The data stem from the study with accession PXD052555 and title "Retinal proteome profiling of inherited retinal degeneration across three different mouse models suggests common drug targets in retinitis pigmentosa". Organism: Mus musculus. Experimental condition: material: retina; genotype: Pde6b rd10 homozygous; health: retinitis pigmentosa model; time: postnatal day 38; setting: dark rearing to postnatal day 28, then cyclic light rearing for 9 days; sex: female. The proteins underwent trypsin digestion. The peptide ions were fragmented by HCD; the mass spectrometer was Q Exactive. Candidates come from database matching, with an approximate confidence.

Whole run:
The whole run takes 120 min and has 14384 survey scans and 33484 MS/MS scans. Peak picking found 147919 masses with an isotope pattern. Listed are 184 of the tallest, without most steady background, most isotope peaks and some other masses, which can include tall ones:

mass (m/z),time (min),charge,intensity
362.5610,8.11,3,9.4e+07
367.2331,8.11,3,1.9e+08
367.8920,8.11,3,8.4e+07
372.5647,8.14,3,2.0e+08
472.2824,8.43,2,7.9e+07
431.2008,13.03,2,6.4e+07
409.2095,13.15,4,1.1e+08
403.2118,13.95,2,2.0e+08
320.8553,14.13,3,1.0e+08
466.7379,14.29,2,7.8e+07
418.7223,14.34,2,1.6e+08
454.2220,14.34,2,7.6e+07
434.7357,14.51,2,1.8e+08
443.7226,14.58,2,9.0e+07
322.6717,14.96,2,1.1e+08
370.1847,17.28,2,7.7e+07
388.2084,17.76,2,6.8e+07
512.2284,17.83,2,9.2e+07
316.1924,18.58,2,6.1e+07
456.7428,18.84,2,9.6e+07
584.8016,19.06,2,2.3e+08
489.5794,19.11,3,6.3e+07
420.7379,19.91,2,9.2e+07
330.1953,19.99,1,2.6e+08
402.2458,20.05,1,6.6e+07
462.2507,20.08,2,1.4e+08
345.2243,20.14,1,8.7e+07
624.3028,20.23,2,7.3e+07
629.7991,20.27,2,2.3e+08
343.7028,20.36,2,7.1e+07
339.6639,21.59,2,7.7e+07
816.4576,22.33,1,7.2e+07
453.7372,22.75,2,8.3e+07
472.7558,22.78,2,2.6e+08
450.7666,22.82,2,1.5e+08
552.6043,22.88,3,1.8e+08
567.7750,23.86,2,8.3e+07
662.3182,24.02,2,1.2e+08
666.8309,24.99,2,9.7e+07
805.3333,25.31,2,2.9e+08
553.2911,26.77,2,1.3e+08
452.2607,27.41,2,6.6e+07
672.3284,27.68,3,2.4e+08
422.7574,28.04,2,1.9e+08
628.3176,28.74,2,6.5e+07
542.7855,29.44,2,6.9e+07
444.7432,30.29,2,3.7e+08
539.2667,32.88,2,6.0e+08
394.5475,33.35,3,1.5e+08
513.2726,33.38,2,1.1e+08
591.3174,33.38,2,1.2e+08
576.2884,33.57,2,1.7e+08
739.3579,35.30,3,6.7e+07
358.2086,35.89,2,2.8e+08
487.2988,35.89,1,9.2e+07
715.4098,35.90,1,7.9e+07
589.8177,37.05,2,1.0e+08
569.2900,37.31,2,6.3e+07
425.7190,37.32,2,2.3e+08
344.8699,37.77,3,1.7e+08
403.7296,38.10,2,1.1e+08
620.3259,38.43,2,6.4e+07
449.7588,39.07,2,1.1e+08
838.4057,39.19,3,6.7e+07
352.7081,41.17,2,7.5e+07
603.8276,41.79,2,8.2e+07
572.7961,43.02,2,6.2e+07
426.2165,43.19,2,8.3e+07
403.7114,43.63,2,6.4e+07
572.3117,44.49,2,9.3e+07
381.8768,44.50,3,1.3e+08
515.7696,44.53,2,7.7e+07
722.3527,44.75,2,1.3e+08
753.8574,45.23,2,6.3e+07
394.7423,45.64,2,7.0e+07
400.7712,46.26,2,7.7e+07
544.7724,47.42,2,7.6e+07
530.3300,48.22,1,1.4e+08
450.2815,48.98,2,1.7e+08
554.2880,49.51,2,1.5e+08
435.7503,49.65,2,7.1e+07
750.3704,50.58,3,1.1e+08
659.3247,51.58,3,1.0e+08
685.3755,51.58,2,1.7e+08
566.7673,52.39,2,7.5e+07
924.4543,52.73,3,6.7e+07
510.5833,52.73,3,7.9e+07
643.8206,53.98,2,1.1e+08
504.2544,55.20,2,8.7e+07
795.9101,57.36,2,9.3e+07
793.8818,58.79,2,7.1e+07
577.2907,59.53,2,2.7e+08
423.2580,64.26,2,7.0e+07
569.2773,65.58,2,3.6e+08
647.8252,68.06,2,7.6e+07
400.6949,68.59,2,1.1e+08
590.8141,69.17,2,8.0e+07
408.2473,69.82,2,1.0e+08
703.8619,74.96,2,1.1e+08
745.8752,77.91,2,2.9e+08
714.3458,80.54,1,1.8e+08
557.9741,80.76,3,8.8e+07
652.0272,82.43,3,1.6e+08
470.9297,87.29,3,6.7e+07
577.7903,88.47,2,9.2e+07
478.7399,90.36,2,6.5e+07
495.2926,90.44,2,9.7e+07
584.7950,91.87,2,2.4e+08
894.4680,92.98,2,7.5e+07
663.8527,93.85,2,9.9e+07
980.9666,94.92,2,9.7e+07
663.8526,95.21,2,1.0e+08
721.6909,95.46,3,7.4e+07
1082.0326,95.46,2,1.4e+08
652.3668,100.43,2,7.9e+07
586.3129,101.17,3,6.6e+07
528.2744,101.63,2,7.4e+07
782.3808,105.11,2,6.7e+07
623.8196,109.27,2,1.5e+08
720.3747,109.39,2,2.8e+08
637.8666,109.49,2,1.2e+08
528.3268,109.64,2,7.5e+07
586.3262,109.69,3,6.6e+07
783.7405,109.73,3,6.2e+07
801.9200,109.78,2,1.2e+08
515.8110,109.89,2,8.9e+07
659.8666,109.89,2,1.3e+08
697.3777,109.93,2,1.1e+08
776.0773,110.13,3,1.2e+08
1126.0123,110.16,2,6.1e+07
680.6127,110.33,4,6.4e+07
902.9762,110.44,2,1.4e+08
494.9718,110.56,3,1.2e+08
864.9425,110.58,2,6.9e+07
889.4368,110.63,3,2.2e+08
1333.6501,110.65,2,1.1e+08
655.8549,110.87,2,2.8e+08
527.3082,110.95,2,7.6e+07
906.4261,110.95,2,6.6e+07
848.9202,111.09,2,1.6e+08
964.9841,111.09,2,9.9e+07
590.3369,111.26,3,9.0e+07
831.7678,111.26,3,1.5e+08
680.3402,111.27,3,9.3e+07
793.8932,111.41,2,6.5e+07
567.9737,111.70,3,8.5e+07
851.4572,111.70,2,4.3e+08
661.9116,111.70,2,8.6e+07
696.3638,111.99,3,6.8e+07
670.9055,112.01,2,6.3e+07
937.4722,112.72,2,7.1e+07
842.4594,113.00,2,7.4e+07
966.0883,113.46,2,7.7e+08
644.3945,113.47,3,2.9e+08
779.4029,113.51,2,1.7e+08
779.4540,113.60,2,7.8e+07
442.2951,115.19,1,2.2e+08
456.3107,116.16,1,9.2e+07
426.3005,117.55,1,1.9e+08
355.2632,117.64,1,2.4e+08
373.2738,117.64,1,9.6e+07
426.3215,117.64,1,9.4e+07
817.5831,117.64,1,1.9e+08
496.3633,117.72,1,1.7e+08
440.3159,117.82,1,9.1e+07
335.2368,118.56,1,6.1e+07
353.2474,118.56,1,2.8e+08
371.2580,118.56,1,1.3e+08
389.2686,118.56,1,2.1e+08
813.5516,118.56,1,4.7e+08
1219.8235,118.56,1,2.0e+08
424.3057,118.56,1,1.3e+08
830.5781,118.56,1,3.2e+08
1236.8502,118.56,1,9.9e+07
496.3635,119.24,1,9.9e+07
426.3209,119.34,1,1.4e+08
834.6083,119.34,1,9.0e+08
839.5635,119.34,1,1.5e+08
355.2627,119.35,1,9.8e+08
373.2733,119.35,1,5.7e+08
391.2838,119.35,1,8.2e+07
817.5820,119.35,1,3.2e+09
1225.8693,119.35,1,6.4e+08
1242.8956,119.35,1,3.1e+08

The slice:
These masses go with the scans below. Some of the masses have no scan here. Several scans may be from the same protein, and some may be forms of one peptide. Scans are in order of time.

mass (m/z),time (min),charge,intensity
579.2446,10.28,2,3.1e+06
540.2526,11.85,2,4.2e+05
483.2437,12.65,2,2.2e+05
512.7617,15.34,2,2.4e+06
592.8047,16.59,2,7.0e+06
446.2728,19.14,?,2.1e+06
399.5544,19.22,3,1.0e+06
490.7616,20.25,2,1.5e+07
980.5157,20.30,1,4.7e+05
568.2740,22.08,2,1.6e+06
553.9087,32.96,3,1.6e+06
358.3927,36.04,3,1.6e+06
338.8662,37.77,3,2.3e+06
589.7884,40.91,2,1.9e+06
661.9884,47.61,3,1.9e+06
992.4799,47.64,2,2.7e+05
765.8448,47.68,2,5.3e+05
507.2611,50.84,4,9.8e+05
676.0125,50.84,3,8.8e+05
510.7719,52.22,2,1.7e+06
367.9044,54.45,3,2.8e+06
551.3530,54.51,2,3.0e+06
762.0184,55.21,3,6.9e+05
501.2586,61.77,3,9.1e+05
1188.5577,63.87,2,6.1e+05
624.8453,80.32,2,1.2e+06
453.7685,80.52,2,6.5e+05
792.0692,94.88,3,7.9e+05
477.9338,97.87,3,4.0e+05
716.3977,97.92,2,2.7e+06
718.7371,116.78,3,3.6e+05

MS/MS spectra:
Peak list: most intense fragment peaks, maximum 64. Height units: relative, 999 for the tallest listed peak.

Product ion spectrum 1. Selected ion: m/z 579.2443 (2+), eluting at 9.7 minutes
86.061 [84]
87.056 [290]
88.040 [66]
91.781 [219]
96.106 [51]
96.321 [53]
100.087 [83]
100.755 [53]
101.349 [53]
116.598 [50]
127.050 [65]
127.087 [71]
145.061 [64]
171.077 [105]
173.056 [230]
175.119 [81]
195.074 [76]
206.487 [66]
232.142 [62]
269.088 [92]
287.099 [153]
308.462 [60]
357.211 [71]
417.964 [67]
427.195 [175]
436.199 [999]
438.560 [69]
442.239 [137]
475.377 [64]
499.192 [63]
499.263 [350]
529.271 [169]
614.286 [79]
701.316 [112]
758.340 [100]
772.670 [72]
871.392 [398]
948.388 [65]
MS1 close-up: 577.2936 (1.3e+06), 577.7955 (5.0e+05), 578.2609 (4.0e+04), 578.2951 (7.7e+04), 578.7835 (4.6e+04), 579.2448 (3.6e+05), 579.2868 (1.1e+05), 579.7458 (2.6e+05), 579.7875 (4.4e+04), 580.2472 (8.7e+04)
Peak assignments: 87.056 is imm(N), 88.040 is a(1), 145.061 is a(2), 171.077 is internal P[Oxidation]G, 173.056 is b(2), 175.119 is y(1), 232.142 is y(2), 269.088 is b(3)-H2O, 287.099 is b(3), 427.195 is y(9)-H2O²⁺, 436.199 is y(9)²⁺, 442.239 is y(4), 499.263 is y(5), 614.286 is y(6), 701.316 is y(7), 758.340 is y(8), 871.392 is y(9)
Peptide call: DGNP[Oxidation]GSDGPP[Oxidation]GR [0.70]
Source protein: Collagen alpha-2(I) chain (Col1a2, Q01149), if the peptide is right

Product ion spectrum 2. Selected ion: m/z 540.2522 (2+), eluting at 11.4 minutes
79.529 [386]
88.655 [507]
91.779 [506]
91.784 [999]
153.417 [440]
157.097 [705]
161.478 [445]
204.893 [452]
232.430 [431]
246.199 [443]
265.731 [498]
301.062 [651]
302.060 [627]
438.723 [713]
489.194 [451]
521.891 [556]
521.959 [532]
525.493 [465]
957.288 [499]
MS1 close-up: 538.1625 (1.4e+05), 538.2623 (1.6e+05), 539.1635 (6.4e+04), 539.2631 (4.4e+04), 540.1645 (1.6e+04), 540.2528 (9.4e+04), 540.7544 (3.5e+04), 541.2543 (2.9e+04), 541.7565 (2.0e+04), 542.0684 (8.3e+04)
Peak assignments: 489.194 is b(4)
Peptide call: MLEDC[Carbamidomethyl]QRK [0.60]
Source protein: Protein-lysine N-methyltransferase EEF2KMT (Eef2kmt, Q3UZW7), if the peptide is right

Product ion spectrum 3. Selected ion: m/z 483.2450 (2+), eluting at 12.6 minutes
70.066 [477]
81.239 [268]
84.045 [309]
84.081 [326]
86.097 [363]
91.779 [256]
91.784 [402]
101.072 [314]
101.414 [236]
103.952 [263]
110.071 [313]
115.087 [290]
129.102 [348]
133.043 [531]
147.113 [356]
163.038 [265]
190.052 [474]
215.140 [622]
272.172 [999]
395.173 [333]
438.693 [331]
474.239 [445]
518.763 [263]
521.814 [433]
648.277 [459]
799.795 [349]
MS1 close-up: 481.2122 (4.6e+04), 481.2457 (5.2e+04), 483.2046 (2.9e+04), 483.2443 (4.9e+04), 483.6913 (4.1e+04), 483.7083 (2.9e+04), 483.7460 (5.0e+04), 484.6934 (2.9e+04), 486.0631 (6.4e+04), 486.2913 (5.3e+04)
Peak assignments: nothing assigned
Peptide call: unknown

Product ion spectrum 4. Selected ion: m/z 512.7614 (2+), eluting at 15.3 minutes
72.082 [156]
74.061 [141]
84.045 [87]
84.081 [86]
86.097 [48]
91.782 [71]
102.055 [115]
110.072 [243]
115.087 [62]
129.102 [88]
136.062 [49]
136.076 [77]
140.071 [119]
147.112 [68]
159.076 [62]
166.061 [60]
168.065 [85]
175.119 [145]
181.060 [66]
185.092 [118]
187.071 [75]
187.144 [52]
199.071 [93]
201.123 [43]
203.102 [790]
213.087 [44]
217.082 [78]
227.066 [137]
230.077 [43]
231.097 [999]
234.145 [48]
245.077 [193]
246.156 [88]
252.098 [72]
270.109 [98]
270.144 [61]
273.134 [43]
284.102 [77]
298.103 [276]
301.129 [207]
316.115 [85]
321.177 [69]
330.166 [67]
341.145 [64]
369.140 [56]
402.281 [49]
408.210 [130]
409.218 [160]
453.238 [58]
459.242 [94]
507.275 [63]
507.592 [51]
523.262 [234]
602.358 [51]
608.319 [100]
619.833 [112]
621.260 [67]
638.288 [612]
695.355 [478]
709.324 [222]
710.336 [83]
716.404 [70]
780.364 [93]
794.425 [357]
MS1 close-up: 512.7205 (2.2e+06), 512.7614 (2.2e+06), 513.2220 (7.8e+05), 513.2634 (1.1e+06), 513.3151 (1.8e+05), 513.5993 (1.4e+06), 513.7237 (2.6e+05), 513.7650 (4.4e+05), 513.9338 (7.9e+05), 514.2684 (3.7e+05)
Peak assignments: 72.082 is imm(V), 74.061 is a(1), 84.045 is imm(E-H2O), 84.081 is imm(K-NH3), 102.055 is imm(E), 129.102 is y(1)-H2O, 147.112 is y(1), 201.123 is internal TV, 203.102 is a(2), 213.087 is b(2)-H2O, 231.097 is b(2), 234.145 is y(2), 321.177 is y(3), 330.166 is b(3), 408.210 is y(4), 507.275 is y(5), 608.319 is y(6), 695.355 is y(7), 794.425 is y(8)
Peptide call: TEVSTVSSSK [0.99]
Source protein: Short-wave-sensitive opsin 1 (Opn1sw, P51491)

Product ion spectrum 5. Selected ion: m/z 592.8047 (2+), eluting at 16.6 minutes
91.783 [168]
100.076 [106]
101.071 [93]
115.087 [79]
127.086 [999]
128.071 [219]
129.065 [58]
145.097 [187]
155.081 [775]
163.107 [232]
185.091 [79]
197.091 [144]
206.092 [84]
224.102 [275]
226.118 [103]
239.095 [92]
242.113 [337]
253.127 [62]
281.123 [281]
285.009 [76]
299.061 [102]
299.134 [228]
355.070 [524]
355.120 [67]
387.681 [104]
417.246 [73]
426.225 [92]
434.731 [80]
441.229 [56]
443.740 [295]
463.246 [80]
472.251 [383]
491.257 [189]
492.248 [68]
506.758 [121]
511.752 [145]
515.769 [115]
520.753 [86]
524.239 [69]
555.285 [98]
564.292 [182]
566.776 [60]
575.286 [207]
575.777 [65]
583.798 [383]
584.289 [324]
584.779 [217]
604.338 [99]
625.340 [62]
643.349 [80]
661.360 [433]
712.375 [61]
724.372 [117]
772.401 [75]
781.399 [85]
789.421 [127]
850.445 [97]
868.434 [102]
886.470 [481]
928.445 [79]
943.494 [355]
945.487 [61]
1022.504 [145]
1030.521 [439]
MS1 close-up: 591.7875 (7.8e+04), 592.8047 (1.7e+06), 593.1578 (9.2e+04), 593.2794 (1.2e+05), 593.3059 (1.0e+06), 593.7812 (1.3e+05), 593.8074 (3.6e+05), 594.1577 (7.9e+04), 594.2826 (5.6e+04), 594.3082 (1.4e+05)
Peak assignments: nothing assigned
Peptide call: no peptide assigned

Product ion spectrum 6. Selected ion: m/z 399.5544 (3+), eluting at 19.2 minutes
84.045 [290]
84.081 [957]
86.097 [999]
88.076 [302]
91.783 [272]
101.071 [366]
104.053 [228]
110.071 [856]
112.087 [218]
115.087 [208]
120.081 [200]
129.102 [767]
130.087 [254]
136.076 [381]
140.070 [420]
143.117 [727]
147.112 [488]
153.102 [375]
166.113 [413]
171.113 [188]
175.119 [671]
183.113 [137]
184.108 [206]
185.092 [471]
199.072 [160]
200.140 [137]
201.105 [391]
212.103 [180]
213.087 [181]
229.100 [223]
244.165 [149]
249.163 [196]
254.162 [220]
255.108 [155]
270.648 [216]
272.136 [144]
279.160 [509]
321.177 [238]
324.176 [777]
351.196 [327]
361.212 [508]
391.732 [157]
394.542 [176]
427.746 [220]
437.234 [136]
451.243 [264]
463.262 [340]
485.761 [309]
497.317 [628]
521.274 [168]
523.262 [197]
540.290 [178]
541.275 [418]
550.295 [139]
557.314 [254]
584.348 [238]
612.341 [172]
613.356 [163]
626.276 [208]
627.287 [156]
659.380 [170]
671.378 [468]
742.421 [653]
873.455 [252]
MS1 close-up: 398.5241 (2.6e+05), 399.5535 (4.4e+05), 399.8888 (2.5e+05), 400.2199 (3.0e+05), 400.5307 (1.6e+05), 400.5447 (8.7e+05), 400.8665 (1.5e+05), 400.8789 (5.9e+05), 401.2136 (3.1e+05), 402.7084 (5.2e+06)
Peak assignments: 84.045 is imm(E-H2O), 112.087 is imm(R-NH3), 166.113 is y(2)²⁺, 175.119 is y(1), 212.103 is b(4)-NH3²⁺, 255.108 is b(2)-NH3, 270.648 is y(4)-NH3²⁺, 272.136 is b(2), 279.160 is y(4)²⁺, 361.212 is y(9)³⁺, 427.746 is y(7)²⁺, 463.262 is y(8)²⁺, 523.262 is b(5)-H2O, 540.290 is y(4)-NH3, 541.275 is b(5), 557.314 is y(4)
Peptide call: DRAPTVPERR [0.99]
Source protein: Microtubule-associated protein 6 (Map6, Q7TSJ2)
Another precursor seems to contribute: QTPMASSPRPK [z=3] - 147.112 is y(1), 244.165 is y(2), 497.317 is y(4), 584.348 is y(5), 671.378 is y(6), 742.421 is y(7), 873.455 is y(8)

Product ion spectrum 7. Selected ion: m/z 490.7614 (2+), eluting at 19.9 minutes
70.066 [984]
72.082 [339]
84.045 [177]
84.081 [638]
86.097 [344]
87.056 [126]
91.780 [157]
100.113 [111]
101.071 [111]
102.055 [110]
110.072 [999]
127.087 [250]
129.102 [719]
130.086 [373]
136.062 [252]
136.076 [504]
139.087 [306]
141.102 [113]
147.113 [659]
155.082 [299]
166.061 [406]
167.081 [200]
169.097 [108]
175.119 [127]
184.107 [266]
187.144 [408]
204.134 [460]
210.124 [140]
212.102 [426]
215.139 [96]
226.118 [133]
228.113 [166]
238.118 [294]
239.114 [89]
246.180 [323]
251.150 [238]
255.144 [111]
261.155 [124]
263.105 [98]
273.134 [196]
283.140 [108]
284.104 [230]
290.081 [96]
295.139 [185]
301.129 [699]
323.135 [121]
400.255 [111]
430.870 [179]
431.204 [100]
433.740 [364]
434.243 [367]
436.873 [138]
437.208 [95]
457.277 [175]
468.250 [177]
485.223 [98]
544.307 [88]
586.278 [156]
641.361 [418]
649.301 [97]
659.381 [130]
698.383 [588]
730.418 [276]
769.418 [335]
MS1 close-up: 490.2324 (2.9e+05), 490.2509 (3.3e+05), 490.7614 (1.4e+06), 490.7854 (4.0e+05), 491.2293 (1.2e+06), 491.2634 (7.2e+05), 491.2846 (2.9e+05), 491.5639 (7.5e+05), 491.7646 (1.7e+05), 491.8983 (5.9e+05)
Peak assignments: 70.066 is imm(P), 72.082 is imm(V), 84.081 is imm(K-NH3), 87.056 is a(1), 129.102 is y(1)-H2O, 130.086 is y(1)-NH3, 147.113 is y(1), 184.107 is a(2), 204.134 is y(2), 212.102 is b(2), 226.118 is internal PAG, 255.144 is a(3), 283.140 is b(3), 400.255 is y(4), 433.740 is y(10)²⁺, 434.243 is y(10)²⁺ M+1, 457.277 is y(5), 544.307 is y(6), 641.361 is y(7), 698.383 is y(8), 769.418 is y(9)
Peptide call: [Carbamidomethyl]-GPAGPSGPVGK [0.85]
Source protein: Collagen alpha-2(I) chain (Col1a2, Q01149)

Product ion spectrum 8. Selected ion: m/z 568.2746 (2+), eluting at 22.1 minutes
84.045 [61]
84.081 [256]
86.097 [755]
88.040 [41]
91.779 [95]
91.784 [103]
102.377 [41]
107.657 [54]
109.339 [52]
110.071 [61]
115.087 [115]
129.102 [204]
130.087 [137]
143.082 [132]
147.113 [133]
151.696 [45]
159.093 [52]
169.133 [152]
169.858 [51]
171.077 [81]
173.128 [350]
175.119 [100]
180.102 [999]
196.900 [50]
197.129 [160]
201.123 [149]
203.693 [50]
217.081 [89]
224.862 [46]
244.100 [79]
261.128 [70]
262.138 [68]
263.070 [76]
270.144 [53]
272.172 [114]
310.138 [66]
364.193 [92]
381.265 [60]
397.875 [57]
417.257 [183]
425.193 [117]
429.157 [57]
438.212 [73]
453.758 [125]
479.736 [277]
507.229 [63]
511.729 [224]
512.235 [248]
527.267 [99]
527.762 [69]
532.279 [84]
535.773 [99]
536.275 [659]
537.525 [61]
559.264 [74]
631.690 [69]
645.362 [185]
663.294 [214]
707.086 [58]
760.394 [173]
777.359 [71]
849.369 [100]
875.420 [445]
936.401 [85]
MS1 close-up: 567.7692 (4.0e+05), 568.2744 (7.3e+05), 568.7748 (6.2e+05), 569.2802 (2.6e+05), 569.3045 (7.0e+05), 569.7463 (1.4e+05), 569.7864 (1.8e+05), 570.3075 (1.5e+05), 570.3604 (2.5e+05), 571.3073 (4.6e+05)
Peak assignments: 84.081 is imm(K-NH3), 86.097 is imm(L/I), 88.040 is imm(D), 129.102 is y(1)-H2O, 130.087 is y(1)-NH3, 147.113 is y(1), 197.129 is b(2)-CH4SO, 261.128 is b(2), 417.257 is y(3), 438.212 is y(7)²⁺, 511.729 is y(8)²⁺, 512.235 is y(8)²⁺ M+1, 532.279 is y(4), 536.275 is precursor-CH4SO²⁺, 559.264 is precursor-H2O²⁺, 645.362 is y(5), 760.394 is y(6), 875.420 is y(7)
Peptide call: LM[Oxidation]DDLDRNK [0.99]
Source protein: Protein S100-A6 (S100a6, P14069)

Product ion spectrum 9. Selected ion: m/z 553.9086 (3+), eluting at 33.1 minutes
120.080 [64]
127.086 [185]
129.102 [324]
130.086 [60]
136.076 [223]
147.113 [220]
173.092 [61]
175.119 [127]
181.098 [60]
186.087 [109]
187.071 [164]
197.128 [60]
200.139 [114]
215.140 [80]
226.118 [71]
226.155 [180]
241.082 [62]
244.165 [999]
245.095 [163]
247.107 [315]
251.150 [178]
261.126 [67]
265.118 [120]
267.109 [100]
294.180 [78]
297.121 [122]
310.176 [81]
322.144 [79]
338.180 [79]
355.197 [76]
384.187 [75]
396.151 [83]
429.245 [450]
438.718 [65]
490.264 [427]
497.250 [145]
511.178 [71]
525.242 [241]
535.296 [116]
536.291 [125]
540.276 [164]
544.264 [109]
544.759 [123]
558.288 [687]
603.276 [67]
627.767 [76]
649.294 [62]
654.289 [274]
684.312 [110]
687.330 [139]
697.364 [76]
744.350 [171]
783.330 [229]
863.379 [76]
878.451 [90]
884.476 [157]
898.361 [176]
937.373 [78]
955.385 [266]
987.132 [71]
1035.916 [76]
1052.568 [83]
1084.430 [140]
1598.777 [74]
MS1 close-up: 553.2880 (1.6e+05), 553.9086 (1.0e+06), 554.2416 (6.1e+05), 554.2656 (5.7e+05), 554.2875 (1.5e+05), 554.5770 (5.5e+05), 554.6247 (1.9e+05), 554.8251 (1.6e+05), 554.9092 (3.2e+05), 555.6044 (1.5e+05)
Peak assignments: 129.102 is y(1)-H2O, 130.086 is y(1)-NH3, 136.076 is imm(Y), 147.113 is y(1), 186.087 is internal GQ, 187.071 is internal GE, 226.118 is internal QP, 226.155 is y(2)-H2O, 244.165 is y(2), 251.150 is internal LH, 265.118 is a(2), 267.109 is internal HE, 355.197 is y(3)-NH3, 396.151 is internal HEE, 429.245 is y(4), 511.178 is internal HEED, 525.242 is b(4)-H2O, 540.276 is y(5)-H2O, 558.288 is y(5), 627.767 is y(11)²⁺, 654.289 is b(5)-H2O, 684.312 is y(12)²⁺, 687.330 is y(6), 744.350 is y(7), 783.330 is b(6)-H2O, 898.361 is b(7)-H2O, 955.385 is b(8)-H2O, 1084.430 is b(9)-H2O
Peptide call: EYLHEEDGEEGQPK [0.99]
Source protein: High mobility group nucleosome-binding domain-containing protein 5 (Hmgn5, Q9JL35)

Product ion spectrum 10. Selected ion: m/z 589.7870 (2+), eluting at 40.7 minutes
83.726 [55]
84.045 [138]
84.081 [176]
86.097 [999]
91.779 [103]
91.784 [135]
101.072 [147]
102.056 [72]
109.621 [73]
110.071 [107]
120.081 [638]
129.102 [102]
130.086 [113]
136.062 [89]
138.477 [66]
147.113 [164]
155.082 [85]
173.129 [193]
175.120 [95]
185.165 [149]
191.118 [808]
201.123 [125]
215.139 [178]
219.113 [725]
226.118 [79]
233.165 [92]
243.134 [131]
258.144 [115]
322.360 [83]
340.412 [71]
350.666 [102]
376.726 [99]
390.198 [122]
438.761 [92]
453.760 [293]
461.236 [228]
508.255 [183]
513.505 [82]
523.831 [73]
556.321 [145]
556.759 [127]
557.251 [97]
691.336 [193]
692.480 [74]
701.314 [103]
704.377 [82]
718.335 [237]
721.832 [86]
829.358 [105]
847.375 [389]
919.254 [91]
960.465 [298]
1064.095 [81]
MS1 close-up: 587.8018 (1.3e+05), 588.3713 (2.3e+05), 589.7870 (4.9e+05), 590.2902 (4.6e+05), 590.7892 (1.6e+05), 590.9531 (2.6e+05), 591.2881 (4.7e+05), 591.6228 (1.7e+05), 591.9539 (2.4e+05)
Peak assignments: 84.045 is imm(E-H2O), 84.081 is imm(K-NH3), 86.097 is imm(L/I), 101.072 is imm(Q), 102.056 is imm(E), 120.081 is imm(F), 129.102 is y(1)-H2O, 130.086 is y(1)-NH3, 147.113 is y(1), 191.118 is a(2), 215.139 is internal IE-CO, 219.113 is b(2), 243.134 is internal IE, 258.144 is y(2)-H2O, 350.666 is y(6)-H2O²⁺, 390.198 is y(3), 461.236 is b(4), 701.314 is b(6)-NH3, 718.335 is b(6), 829.358 is y(7)-H2O, 847.375 is y(7), 960.465 is y(8)
Peptide call: AFIEQEANEK [0.99]
Source protein: V-type proton ATPase subunit E 1 (Atp6v1e1, P50518) (or a close relative)

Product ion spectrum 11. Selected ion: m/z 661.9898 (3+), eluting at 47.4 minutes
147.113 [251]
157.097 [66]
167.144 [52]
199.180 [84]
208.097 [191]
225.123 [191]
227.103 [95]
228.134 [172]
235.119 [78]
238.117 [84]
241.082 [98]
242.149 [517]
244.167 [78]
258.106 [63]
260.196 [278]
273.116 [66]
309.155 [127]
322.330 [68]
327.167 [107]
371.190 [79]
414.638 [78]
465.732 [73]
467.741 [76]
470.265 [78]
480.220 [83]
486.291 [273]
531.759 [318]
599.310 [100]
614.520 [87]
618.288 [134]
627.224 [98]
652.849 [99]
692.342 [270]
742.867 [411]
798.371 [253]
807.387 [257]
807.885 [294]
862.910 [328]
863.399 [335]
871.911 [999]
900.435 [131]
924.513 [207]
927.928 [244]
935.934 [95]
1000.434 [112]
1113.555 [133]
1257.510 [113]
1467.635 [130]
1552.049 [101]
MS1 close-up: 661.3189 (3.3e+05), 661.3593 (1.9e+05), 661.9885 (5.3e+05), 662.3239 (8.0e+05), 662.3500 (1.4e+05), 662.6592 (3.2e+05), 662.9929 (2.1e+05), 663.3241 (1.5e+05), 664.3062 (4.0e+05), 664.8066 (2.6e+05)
Peak assignments: 147.113 is y(1), 225.123 is b(2)-NH3, 227.103 is internal PE, 242.149 is b(2), 260.196 is y(2), 371.190 is b(3), 470.265 is y(8)²⁺, 486.291 is y(4), 599.310 is y(10)²⁺, 692.342 is y(12)²⁺, 742.867 is y(13)²⁺, 798.371 is b(14)²⁺, 807.387 is y(14)²⁺, 807.885 is y(14)²⁺ M+1, 862.910 is y(15)-H2O²⁺, 863.399 is y(15)-NH3²⁺, 871.911 is y(15)²⁺, 935.934 is y(16)²⁺
Peptide call: LQEETGEEEARPEPELK [0.99]
Source protein: Chloride intracellular channel protein 6 (Clic6, Q8BHB9)

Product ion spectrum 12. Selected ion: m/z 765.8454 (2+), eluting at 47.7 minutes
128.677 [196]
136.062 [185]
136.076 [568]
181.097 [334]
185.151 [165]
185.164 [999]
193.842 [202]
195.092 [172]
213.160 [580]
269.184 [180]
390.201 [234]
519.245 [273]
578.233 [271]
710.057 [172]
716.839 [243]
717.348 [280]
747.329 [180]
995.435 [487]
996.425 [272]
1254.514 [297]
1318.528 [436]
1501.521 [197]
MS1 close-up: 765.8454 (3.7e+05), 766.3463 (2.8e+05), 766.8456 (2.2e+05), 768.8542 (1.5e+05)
Peak assignments: 136.076 is imm(Y), 185.164 is a(2), 213.160 is b(2), 390.201 is y(4), 519.245 is y(5), 578.233 is y(10)²⁺, 995.435 is y(9), 1318.528 is y(11)
Peptide call: IVYC[Carbamidomethyl]TM[Oxidation]EVEGGEK [0.90]
Source protein: Calcium-dependent secretion activator 1 (Cadps, Q80TJ1) (or a close relative)

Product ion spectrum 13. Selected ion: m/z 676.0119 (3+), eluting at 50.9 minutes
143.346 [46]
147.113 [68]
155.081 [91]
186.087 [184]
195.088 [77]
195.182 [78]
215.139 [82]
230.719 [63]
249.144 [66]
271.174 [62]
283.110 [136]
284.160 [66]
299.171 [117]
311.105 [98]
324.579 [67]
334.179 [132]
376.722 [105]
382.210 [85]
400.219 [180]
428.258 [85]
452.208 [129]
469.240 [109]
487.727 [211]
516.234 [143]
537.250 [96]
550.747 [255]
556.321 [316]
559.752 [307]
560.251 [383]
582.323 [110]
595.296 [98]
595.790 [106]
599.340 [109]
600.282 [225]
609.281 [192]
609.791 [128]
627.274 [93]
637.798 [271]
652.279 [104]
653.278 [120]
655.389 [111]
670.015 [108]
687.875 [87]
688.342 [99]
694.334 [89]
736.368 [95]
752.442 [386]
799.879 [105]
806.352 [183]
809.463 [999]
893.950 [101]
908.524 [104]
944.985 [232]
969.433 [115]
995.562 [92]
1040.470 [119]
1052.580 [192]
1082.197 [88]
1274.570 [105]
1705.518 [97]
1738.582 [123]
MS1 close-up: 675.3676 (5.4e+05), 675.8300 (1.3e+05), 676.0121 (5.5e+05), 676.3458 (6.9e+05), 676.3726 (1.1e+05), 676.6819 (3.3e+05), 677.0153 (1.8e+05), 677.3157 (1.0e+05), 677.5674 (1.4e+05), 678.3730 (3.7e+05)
Peak assignments: 155.081 is internal PG, 195.088 is b(2), 376.722 is y(8)²⁺, 428.258 is y(4), 452.208 is b(9)²⁺, 469.240 is internal PAGSVG, 487.727 is b(10)²⁺, 516.234 is b(11)²⁺, 550.747 is b(12)-H2O²⁺, 556.321 is y(6), 559.752 is b(12)²⁺, 560.251 is b(12)²⁺ M+1, 600.282 is b(13)-H2O²⁺, 609.281 is b(13)²⁺, 637.798 is b(14)²⁺, 652.279 is b(6), 655.389 is y(7), 670.015 is precursor-H2O³⁺, 687.875 is y(16)²⁺, 752.442 is y(8), 799.879 is b(18)²⁺, 806.352 is b(8), 809.463 is y(9), 908.524 is y(10), 944.985 is y(21)²⁺, 995.562 is y(11), 1052.580 is y(12), 1274.570 is b(14)
Peptide call: HGN[Deamidated]RGEPGPAGSVGPVGAVGPR [0.95]
Source protein: Collagen alpha-2(I) chain (Col1a2, Q01149)

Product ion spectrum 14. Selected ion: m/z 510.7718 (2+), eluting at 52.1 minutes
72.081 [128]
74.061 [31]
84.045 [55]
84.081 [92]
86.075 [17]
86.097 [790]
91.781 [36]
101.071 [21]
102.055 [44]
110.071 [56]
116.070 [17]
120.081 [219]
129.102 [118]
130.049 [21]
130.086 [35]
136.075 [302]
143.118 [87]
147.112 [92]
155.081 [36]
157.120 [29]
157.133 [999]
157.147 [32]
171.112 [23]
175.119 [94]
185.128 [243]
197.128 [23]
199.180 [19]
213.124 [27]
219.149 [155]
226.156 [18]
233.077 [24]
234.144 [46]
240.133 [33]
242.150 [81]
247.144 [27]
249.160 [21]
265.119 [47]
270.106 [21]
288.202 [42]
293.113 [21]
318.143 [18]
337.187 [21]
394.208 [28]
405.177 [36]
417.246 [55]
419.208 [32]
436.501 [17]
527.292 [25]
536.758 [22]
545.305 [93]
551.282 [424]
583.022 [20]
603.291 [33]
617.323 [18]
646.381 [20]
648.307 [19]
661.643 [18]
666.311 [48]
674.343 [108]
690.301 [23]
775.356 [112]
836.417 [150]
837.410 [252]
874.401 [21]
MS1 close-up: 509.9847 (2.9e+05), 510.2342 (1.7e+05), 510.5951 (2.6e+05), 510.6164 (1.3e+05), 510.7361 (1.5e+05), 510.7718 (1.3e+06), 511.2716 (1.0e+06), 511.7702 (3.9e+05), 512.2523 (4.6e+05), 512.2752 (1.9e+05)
Peak assignments: 84.081 is imm(K-NH3), 86.097 is imm(L/I), 129.102 is y(1)-H2O, 130.086 is y(1)-NH3, 136.075 is imm(Y), 143.118 is internal IG-CO, 147.112 is y(1), 155.081 is internal PG, 157.133 is a(2), 171.112 is internal IG, 185.128 is b(2), 234.144 is y(2), 242.150 is b(3), 270.106 is internal DPG, 318.143 is internal PGY, 405.177 is internal PGYS, 551.282 is y(5), 666.311 is y(6), 836.417 is y(8)
Peptide call: AIGIDPGYSK [0.99]
Source protein: Small glutamine-rich tetratricopeptide repeat-containing protein alpha (Sgta, Q8BJU0)
Another precursor seems to contribute: ALYEQEIR [z=2] - 175.119 is y(1), 288.202 is y(2), 417.246 is y(3), 545.305 is y(4), 674.343 is y(5), 837.410 is y(6)

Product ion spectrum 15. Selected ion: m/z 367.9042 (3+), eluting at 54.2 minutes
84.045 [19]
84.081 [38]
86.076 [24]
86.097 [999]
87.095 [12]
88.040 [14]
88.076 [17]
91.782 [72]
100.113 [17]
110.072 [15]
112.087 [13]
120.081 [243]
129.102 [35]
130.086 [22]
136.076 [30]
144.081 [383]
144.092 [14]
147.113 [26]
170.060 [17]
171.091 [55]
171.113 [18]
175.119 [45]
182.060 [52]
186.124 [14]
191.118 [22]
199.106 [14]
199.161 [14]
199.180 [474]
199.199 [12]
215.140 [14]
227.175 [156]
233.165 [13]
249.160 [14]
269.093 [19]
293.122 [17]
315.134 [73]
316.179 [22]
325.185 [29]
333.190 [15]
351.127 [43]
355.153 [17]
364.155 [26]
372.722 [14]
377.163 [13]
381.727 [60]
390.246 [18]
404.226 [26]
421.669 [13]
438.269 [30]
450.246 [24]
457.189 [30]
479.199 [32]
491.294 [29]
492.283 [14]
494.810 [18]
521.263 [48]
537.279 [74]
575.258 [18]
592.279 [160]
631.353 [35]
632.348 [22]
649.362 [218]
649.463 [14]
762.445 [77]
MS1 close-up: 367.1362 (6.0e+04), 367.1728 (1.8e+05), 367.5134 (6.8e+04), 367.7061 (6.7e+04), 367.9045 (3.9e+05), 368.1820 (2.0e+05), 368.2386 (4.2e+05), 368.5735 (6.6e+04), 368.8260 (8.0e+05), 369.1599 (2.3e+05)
Peak assignments: 84.081 is imm(K-NH3), 86.097 is imm(L/I), 112.087 is imm(R-NH3), 129.102 is y(1)-H2O, 130.086 is y(1)-NH3, 147.113 is y(1), 171.113 is internal IG, 199.180 is a(2), 227.175 is b(2), 316.179 is y(6)-H2O²⁺, 325.185 is y(6)²⁺, 372.722 is y(7)-H2O²⁺, 381.727 is y(7)²⁺, 390.246 is y(3), 438.269 is y(8)²⁺, 491.294 is y(4), 494.810 is y(9)²⁺, 631.353 is y(6)-H2O, 649.362 is y(6), 762.445 is y(7)
Peptide call: LLIIGTTSRK [0.99]
Source protein: Vesicle-fusing ATPase (Nsf, P46460)

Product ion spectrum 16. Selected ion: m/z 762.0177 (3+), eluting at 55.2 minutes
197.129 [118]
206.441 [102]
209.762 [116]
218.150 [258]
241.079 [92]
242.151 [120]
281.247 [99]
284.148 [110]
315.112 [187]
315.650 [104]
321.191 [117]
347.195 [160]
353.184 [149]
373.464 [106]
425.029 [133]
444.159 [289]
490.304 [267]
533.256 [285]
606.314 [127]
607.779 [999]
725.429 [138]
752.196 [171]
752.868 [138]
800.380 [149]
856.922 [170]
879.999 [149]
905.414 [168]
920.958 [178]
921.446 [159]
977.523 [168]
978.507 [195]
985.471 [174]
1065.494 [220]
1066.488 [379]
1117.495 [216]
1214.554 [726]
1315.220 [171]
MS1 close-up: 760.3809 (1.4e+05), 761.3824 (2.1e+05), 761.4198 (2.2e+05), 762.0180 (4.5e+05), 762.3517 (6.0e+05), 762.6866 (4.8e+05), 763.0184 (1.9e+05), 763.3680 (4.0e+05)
Peak assignments: 218.150 is y(2), 242.151 is internal IQ, 315.112 is b(3), 347.195 is y(3), 444.159 is b(4), 533.256 is y(5), 607.779 is y(12)²⁺, 800.380 is y(15)²⁺, 856.922 is y(16)²⁺, 905.414 is y(9), 920.958 is y(18)²⁺, 985.471 is y(19)²⁺, 1065.494 is y(20)²⁺, 1117.495 is y(11), 1214.554 is y(12)
Peptide call: GPC[Carbamidomethyl]EGAIQEKPPDGSLDGEEAK [0.99]
Source protein: Chloride intracellular channel protein 6 (Clic6, Q8BHB9)

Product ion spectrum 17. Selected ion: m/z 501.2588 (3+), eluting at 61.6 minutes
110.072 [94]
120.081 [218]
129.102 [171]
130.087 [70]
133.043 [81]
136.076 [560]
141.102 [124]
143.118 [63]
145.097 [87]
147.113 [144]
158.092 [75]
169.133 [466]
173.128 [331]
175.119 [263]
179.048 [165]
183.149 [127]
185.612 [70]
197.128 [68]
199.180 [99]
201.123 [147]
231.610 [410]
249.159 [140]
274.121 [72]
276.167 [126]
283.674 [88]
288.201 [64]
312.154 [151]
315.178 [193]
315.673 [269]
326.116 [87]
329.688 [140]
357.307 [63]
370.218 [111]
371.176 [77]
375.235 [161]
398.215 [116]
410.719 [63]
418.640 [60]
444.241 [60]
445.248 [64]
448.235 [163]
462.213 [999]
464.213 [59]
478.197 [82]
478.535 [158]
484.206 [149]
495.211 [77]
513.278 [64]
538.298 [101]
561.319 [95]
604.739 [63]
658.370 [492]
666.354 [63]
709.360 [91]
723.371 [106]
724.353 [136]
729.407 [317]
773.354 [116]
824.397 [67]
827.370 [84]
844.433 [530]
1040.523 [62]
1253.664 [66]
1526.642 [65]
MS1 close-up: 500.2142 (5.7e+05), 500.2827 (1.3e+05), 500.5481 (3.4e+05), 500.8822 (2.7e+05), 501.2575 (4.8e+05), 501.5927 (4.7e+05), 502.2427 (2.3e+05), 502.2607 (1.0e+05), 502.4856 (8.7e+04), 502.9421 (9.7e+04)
Peak assignments: 133.043 is imm(C(cam)), 158.092 is b(3)²⁺, 175.119 is y(1), 231.610 is b(4)²⁺, 288.201 is y(2), 312.154 is internal PVD, 315.178 is b(3), 329.688 is y(5)²⁺, 371.176 is internal PLC[Carbamidomethyl], 398.215 is b(4)-CH4SO, 448.235 is y(3), 462.213 is b(4), 561.319 is y(4), 658.370 is y(5), 709.360 is b(7)-CH4SO, 729.407 is y(6), 773.354 is b(7), 827.370 is b(8)-NH3, 844.433 is y(7)
Peptide call: RSAM[Oxidation]PVDAPLC[Carbamidomethyl]LR [0.99]
Source protein: Fibromodulin (Fmod, P50608)

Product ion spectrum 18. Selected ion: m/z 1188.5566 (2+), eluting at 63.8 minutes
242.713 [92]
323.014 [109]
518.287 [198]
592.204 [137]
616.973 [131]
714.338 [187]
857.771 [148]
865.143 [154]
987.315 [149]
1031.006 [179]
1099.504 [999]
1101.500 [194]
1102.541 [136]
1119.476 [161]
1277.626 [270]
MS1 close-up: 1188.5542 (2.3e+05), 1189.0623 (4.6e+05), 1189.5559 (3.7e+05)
Peak assignments: 714.338 is y(12)-H2O²⁺, 1031.006 is y(17)-H2O²⁺, 1099.504 is b(9), 1277.626 is y(10)
Peptide call: C[Carbamidomethyl]HNYDLKPAKWDTSQEQQK [0.60]
Source protein: NKG2-D type II integral membrane protein (Klrk1, O54709), if the peptide is right

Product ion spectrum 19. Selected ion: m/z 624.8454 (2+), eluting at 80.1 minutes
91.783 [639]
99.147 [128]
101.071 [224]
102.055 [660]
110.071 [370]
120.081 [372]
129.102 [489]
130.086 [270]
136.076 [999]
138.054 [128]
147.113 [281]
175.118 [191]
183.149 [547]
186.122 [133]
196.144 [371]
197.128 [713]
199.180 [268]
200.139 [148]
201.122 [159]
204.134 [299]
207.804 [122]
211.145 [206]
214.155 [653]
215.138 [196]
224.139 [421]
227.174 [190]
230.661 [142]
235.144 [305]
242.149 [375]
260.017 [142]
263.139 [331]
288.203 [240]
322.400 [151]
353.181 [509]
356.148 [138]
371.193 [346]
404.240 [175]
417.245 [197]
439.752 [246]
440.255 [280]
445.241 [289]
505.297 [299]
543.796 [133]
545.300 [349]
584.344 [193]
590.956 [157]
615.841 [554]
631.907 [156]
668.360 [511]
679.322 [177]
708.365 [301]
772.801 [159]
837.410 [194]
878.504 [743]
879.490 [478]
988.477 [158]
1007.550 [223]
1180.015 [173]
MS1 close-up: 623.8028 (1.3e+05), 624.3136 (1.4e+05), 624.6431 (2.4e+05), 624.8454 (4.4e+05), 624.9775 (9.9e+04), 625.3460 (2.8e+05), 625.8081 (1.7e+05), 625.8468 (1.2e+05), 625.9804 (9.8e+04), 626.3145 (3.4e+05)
Peak assignments: 101.071 is a(1), 102.055 is imm(E), 129.102 is y(1)-H2O, 130.086 is y(1)-NH3, 136.076 is imm(Y), 147.113 is y(1), 186.122 is y(2)-H2O, 204.134 is y(2), 214.155 is a(2), 224.139 is b(2)-H2O, 242.149 is b(2), 353.181 is b(3)-H2O, 371.193 is b(3), 439.752 is y(8)²⁺, 505.297 is y(5), 615.841 is precursor-H2O²⁺, 668.360 is y(6), 878.504 is y(8)
Peptide call: QLEPIYTSLGK [0.99]
Source protein: Protein disulfide-isomerase A4 (Pdia4, P08003)
Another precursor seems to contribute: QLVHELDEAEYQEIR [z=3] - 175.118 is y(1), 288.203 is y(2), 417.245 is y(3), 545.300 is y(4), 708.365 is y(5), 837.410 is y(6)

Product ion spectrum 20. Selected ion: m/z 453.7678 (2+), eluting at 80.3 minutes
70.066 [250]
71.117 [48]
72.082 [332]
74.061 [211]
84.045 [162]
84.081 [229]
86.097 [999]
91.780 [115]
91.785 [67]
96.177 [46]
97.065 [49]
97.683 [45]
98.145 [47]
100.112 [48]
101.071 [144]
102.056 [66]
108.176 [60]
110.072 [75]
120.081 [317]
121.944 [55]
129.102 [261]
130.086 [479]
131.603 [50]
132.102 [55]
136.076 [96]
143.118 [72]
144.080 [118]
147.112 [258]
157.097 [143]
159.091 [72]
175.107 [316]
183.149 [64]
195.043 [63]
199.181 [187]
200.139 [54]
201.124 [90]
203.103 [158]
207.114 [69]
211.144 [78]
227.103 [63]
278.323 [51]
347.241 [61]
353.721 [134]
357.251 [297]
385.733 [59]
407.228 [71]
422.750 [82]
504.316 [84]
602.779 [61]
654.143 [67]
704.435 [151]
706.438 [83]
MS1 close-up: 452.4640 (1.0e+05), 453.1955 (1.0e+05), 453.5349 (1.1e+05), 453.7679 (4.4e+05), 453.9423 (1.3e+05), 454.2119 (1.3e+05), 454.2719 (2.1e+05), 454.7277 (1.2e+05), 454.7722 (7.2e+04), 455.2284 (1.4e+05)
Peak assignments: 70.066 is imm(P), 74.061 is a(1), 84.081 is imm(K-NH3), 86.097 is imm(L/I), 120.081 is imm(F), 129.102 is y(1)-H2O, 130.086 is y(1)-NH3, 147.112 is y(1), 175.107 is a(2), 183.149 is internal PI-CO, 201.124 is internal SL, 203.103 is b(2), 211.144 is internal PI, 357.251 is y(3), 504.316 is y(4), 704.435 is y(6)
Peptide call: TTSLFPIK [0.95]
Source protein: Sorting nexin-1 (Snx1, Q9WV80)

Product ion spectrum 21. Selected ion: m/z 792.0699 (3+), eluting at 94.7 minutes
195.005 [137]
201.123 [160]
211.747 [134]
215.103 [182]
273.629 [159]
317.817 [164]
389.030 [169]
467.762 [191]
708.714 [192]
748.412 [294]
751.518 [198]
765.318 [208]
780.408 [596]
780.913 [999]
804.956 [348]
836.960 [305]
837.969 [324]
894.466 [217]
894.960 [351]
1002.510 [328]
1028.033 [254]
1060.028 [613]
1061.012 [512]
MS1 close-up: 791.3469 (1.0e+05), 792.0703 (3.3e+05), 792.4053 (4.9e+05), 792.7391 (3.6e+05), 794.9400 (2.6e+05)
Peak assignments: 748.412 is y(13)-CH4SO²⁺, 780.408 is y(13)²⁺, 780.913 is y(13)²⁺ M+1, 804.956 is y(14)-CH4SO²⁺, 836.960 is y(14)²⁺, 894.466 is y(15)²⁺, 894.960 is y(15)²⁺ M+1, 1002.510 is y(17)²⁺, 1060.028 is y(18)²⁺
Peptide call: GVVDSEDLPLNISREM[Oxidation]LQQSK [0.25] / GVVDSEDLP[Oxidation]LNISREMLQQSK [0.10]
Source protein: Heat shock protein HSP 90-alpha (Hsp90aa1, P07901) (or a close relative), if the peptide is right

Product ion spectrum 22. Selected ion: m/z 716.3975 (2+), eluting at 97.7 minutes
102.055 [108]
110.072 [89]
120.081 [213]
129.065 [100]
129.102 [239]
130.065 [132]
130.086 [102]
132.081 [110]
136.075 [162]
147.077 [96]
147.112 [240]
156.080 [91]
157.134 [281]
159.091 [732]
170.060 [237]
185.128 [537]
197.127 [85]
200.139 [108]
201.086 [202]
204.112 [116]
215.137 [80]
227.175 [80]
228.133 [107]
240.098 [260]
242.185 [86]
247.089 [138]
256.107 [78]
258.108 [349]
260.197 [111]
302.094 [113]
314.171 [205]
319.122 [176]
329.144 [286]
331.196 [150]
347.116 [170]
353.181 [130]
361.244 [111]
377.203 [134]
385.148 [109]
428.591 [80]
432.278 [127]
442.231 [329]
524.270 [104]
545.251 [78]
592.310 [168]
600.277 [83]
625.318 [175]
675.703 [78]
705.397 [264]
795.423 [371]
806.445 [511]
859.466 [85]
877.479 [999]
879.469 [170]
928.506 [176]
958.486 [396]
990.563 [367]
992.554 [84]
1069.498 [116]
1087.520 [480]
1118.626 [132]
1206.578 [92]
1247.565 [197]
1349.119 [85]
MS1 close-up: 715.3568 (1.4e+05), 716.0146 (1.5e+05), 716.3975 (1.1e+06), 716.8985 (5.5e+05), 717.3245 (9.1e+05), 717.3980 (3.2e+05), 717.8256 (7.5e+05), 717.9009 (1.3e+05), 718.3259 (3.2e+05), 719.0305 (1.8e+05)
Peak assignments: 102.055 is imm(E), 129.102 is y(1)-H2O, 130.086 is y(1)-NH3, 147.112 is y(1), 157.134 is a(2), 185.128 is b(2), 242.185 is y(2)-H2O, 260.197 is y(2), 314.171 is b(3), 329.144 is internal AEQ, 361.244 is y(3), 432.278 is y(4), 442.231 is b(4), 592.310 is y(5), 705.397 is y(6), 806.445 is y(7), 859.466 is y(8)-H2O, 877.479 is y(8), 990.563 is y(9), 1118.626 is y(10)
Peptide call: LAEQIATLC[Carbamidomethyl]ATLK [0.99]
Source protein: Syntaxin-binding protein 1 (Stxbp1, O08599)
Another precursor seems to contribute: WC[Carbamidomethyl]EYGLTFTEK [z=2] - 347.116 is b(2), 377.203 is y(3), 524.270 is y(4), 625.318 is y(5), 795.423 is y(7), 958.486 is y(8), 1247.565 is y(10)

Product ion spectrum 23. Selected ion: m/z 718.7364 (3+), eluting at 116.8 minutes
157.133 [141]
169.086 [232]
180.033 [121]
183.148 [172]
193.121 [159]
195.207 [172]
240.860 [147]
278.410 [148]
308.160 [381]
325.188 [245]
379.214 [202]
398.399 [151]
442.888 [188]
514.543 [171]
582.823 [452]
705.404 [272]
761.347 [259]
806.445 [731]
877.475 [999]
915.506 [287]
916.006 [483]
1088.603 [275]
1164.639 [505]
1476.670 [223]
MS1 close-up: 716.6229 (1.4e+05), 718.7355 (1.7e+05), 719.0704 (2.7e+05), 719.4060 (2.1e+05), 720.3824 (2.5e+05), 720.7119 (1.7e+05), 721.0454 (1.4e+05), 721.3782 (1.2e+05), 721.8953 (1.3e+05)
Compared with scan 22, this peptide measures about 722.41 Da heavier. Recurring here: that scan's y(6), y(7) and y(8). Shifted by that mass: scan 22's b(4) to 1164.639 (b(10) here).
Peak assignments: 308.160 is b(3)-NH3, 325.188 is b(3), 582.823 is b(10)²⁺, 705.404 is y(6), 806.445 is y(7), 877.475 is y(8), 915.506 is y(16)²⁺, 916.006 is y(16)²⁺ M+1, 1164.639 is b(10)
Peptide call: NPILERLAEQIATLC[Carbamidomethyl]ATLK [0.90]
Source protein: Syntaxin-binding protein 1 (Stxbp1, O08599)

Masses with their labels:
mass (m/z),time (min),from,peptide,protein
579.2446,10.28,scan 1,DGNP[Oxidation]GSDGPP[Oxidation]GR (uncertain),"Col1a2, if the peptide is right"
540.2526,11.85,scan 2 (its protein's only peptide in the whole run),MLEDC[Carbamidomethyl]QRK (uncertain),"Eef2kmt, if the peptide is right (rests on one peptide)"
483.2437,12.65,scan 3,unknown,-
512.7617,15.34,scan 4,TEVSTVSSSK,Opn1sw
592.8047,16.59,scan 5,unknown,-
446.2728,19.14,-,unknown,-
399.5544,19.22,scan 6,DRAPTVPERR,Map6
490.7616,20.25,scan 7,[Carbamidomethyl]-GPAGPSGPVGK,Col1a2
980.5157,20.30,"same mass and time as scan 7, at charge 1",[Carbamidomethyl]-GPAGPSGPVGK,Col1a2
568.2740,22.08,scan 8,LM[Oxidation]DDLDRNK,S100a6
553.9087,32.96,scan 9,EYLHEEDGEEGQPK,Hmgn5
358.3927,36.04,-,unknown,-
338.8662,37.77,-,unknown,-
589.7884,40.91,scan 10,AFIEQEANEK,Atp6v1e1 (or a close relative)
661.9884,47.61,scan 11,LQEETGEEEARPEPELK,Clic6
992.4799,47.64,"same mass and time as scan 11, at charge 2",LQEETGEEEARPEPELK,Clic6
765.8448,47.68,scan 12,IVYC[Carbamidomethyl]TM[Oxidation]EVEGGEK,Cadps (or a close relative)
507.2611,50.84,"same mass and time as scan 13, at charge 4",HGN[Deamidated]RGEPGPAGSVGPVGAVGPR,Col1a2
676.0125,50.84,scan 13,HGN[Deamidated]RGEPGPAGSVGPVGAVGPR,Col1a2
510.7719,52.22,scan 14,AIGIDPGYSK,Sgta
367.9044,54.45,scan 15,LLIIGTTSRK,Nsf
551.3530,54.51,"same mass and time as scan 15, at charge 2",LLIIGTTSRK,Nsf
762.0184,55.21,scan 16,GPC[Carbamidomethyl]EGAIQEKPPDGSLDGEEAK,Clic6
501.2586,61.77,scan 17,RSAM[Oxidation]PVDAPLC[Carbamidomethyl]LR,Fmod
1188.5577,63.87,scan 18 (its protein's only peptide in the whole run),C[Carbamidomethyl]HNYDLKPAKWDTSQEQQK (uncertain),"Klrk1, if the peptide is right (rests on one peptide)"
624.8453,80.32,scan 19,QLEPIYTSLGK,Pdia4
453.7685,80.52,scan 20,TTSLFPIK,Snx1
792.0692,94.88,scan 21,GVVDSEDLPLNISREM[Oxidation]LQQSK (only a guess),"Hsp90aa1 (or a close relative), if the peptide is right"
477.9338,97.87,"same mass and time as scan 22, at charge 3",LAEQIATLC[Carbamidomethyl]ATLK,Stxbp1
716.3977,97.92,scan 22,LAEQIATLC[Carbamidomethyl]ATLK,Stxbp1
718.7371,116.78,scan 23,NPILERLAEQIATLC[Carbamidomethyl]ATLK,Stxbp1

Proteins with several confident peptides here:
- Scans 7 and 13: 2 peptides of Collagen alpha-2(I) chain (Col1a2, Q01149). These scans cover residues 981-1002 and 1060-1070 of its 1372 residues. Scan 1 may belong here too.
- Scans 11 and 16: 2 peptides of Chloride intracellular channel protein 6 (Clic6, Q8BHB9). These scans cover residues 273-311 of its 596 residues.
- Scans 22 and 23: 2 peptides of Syntaxin-binding protein 1 (Stxbp1, O08599). These scans cover residues 166-184 of its 594 residues.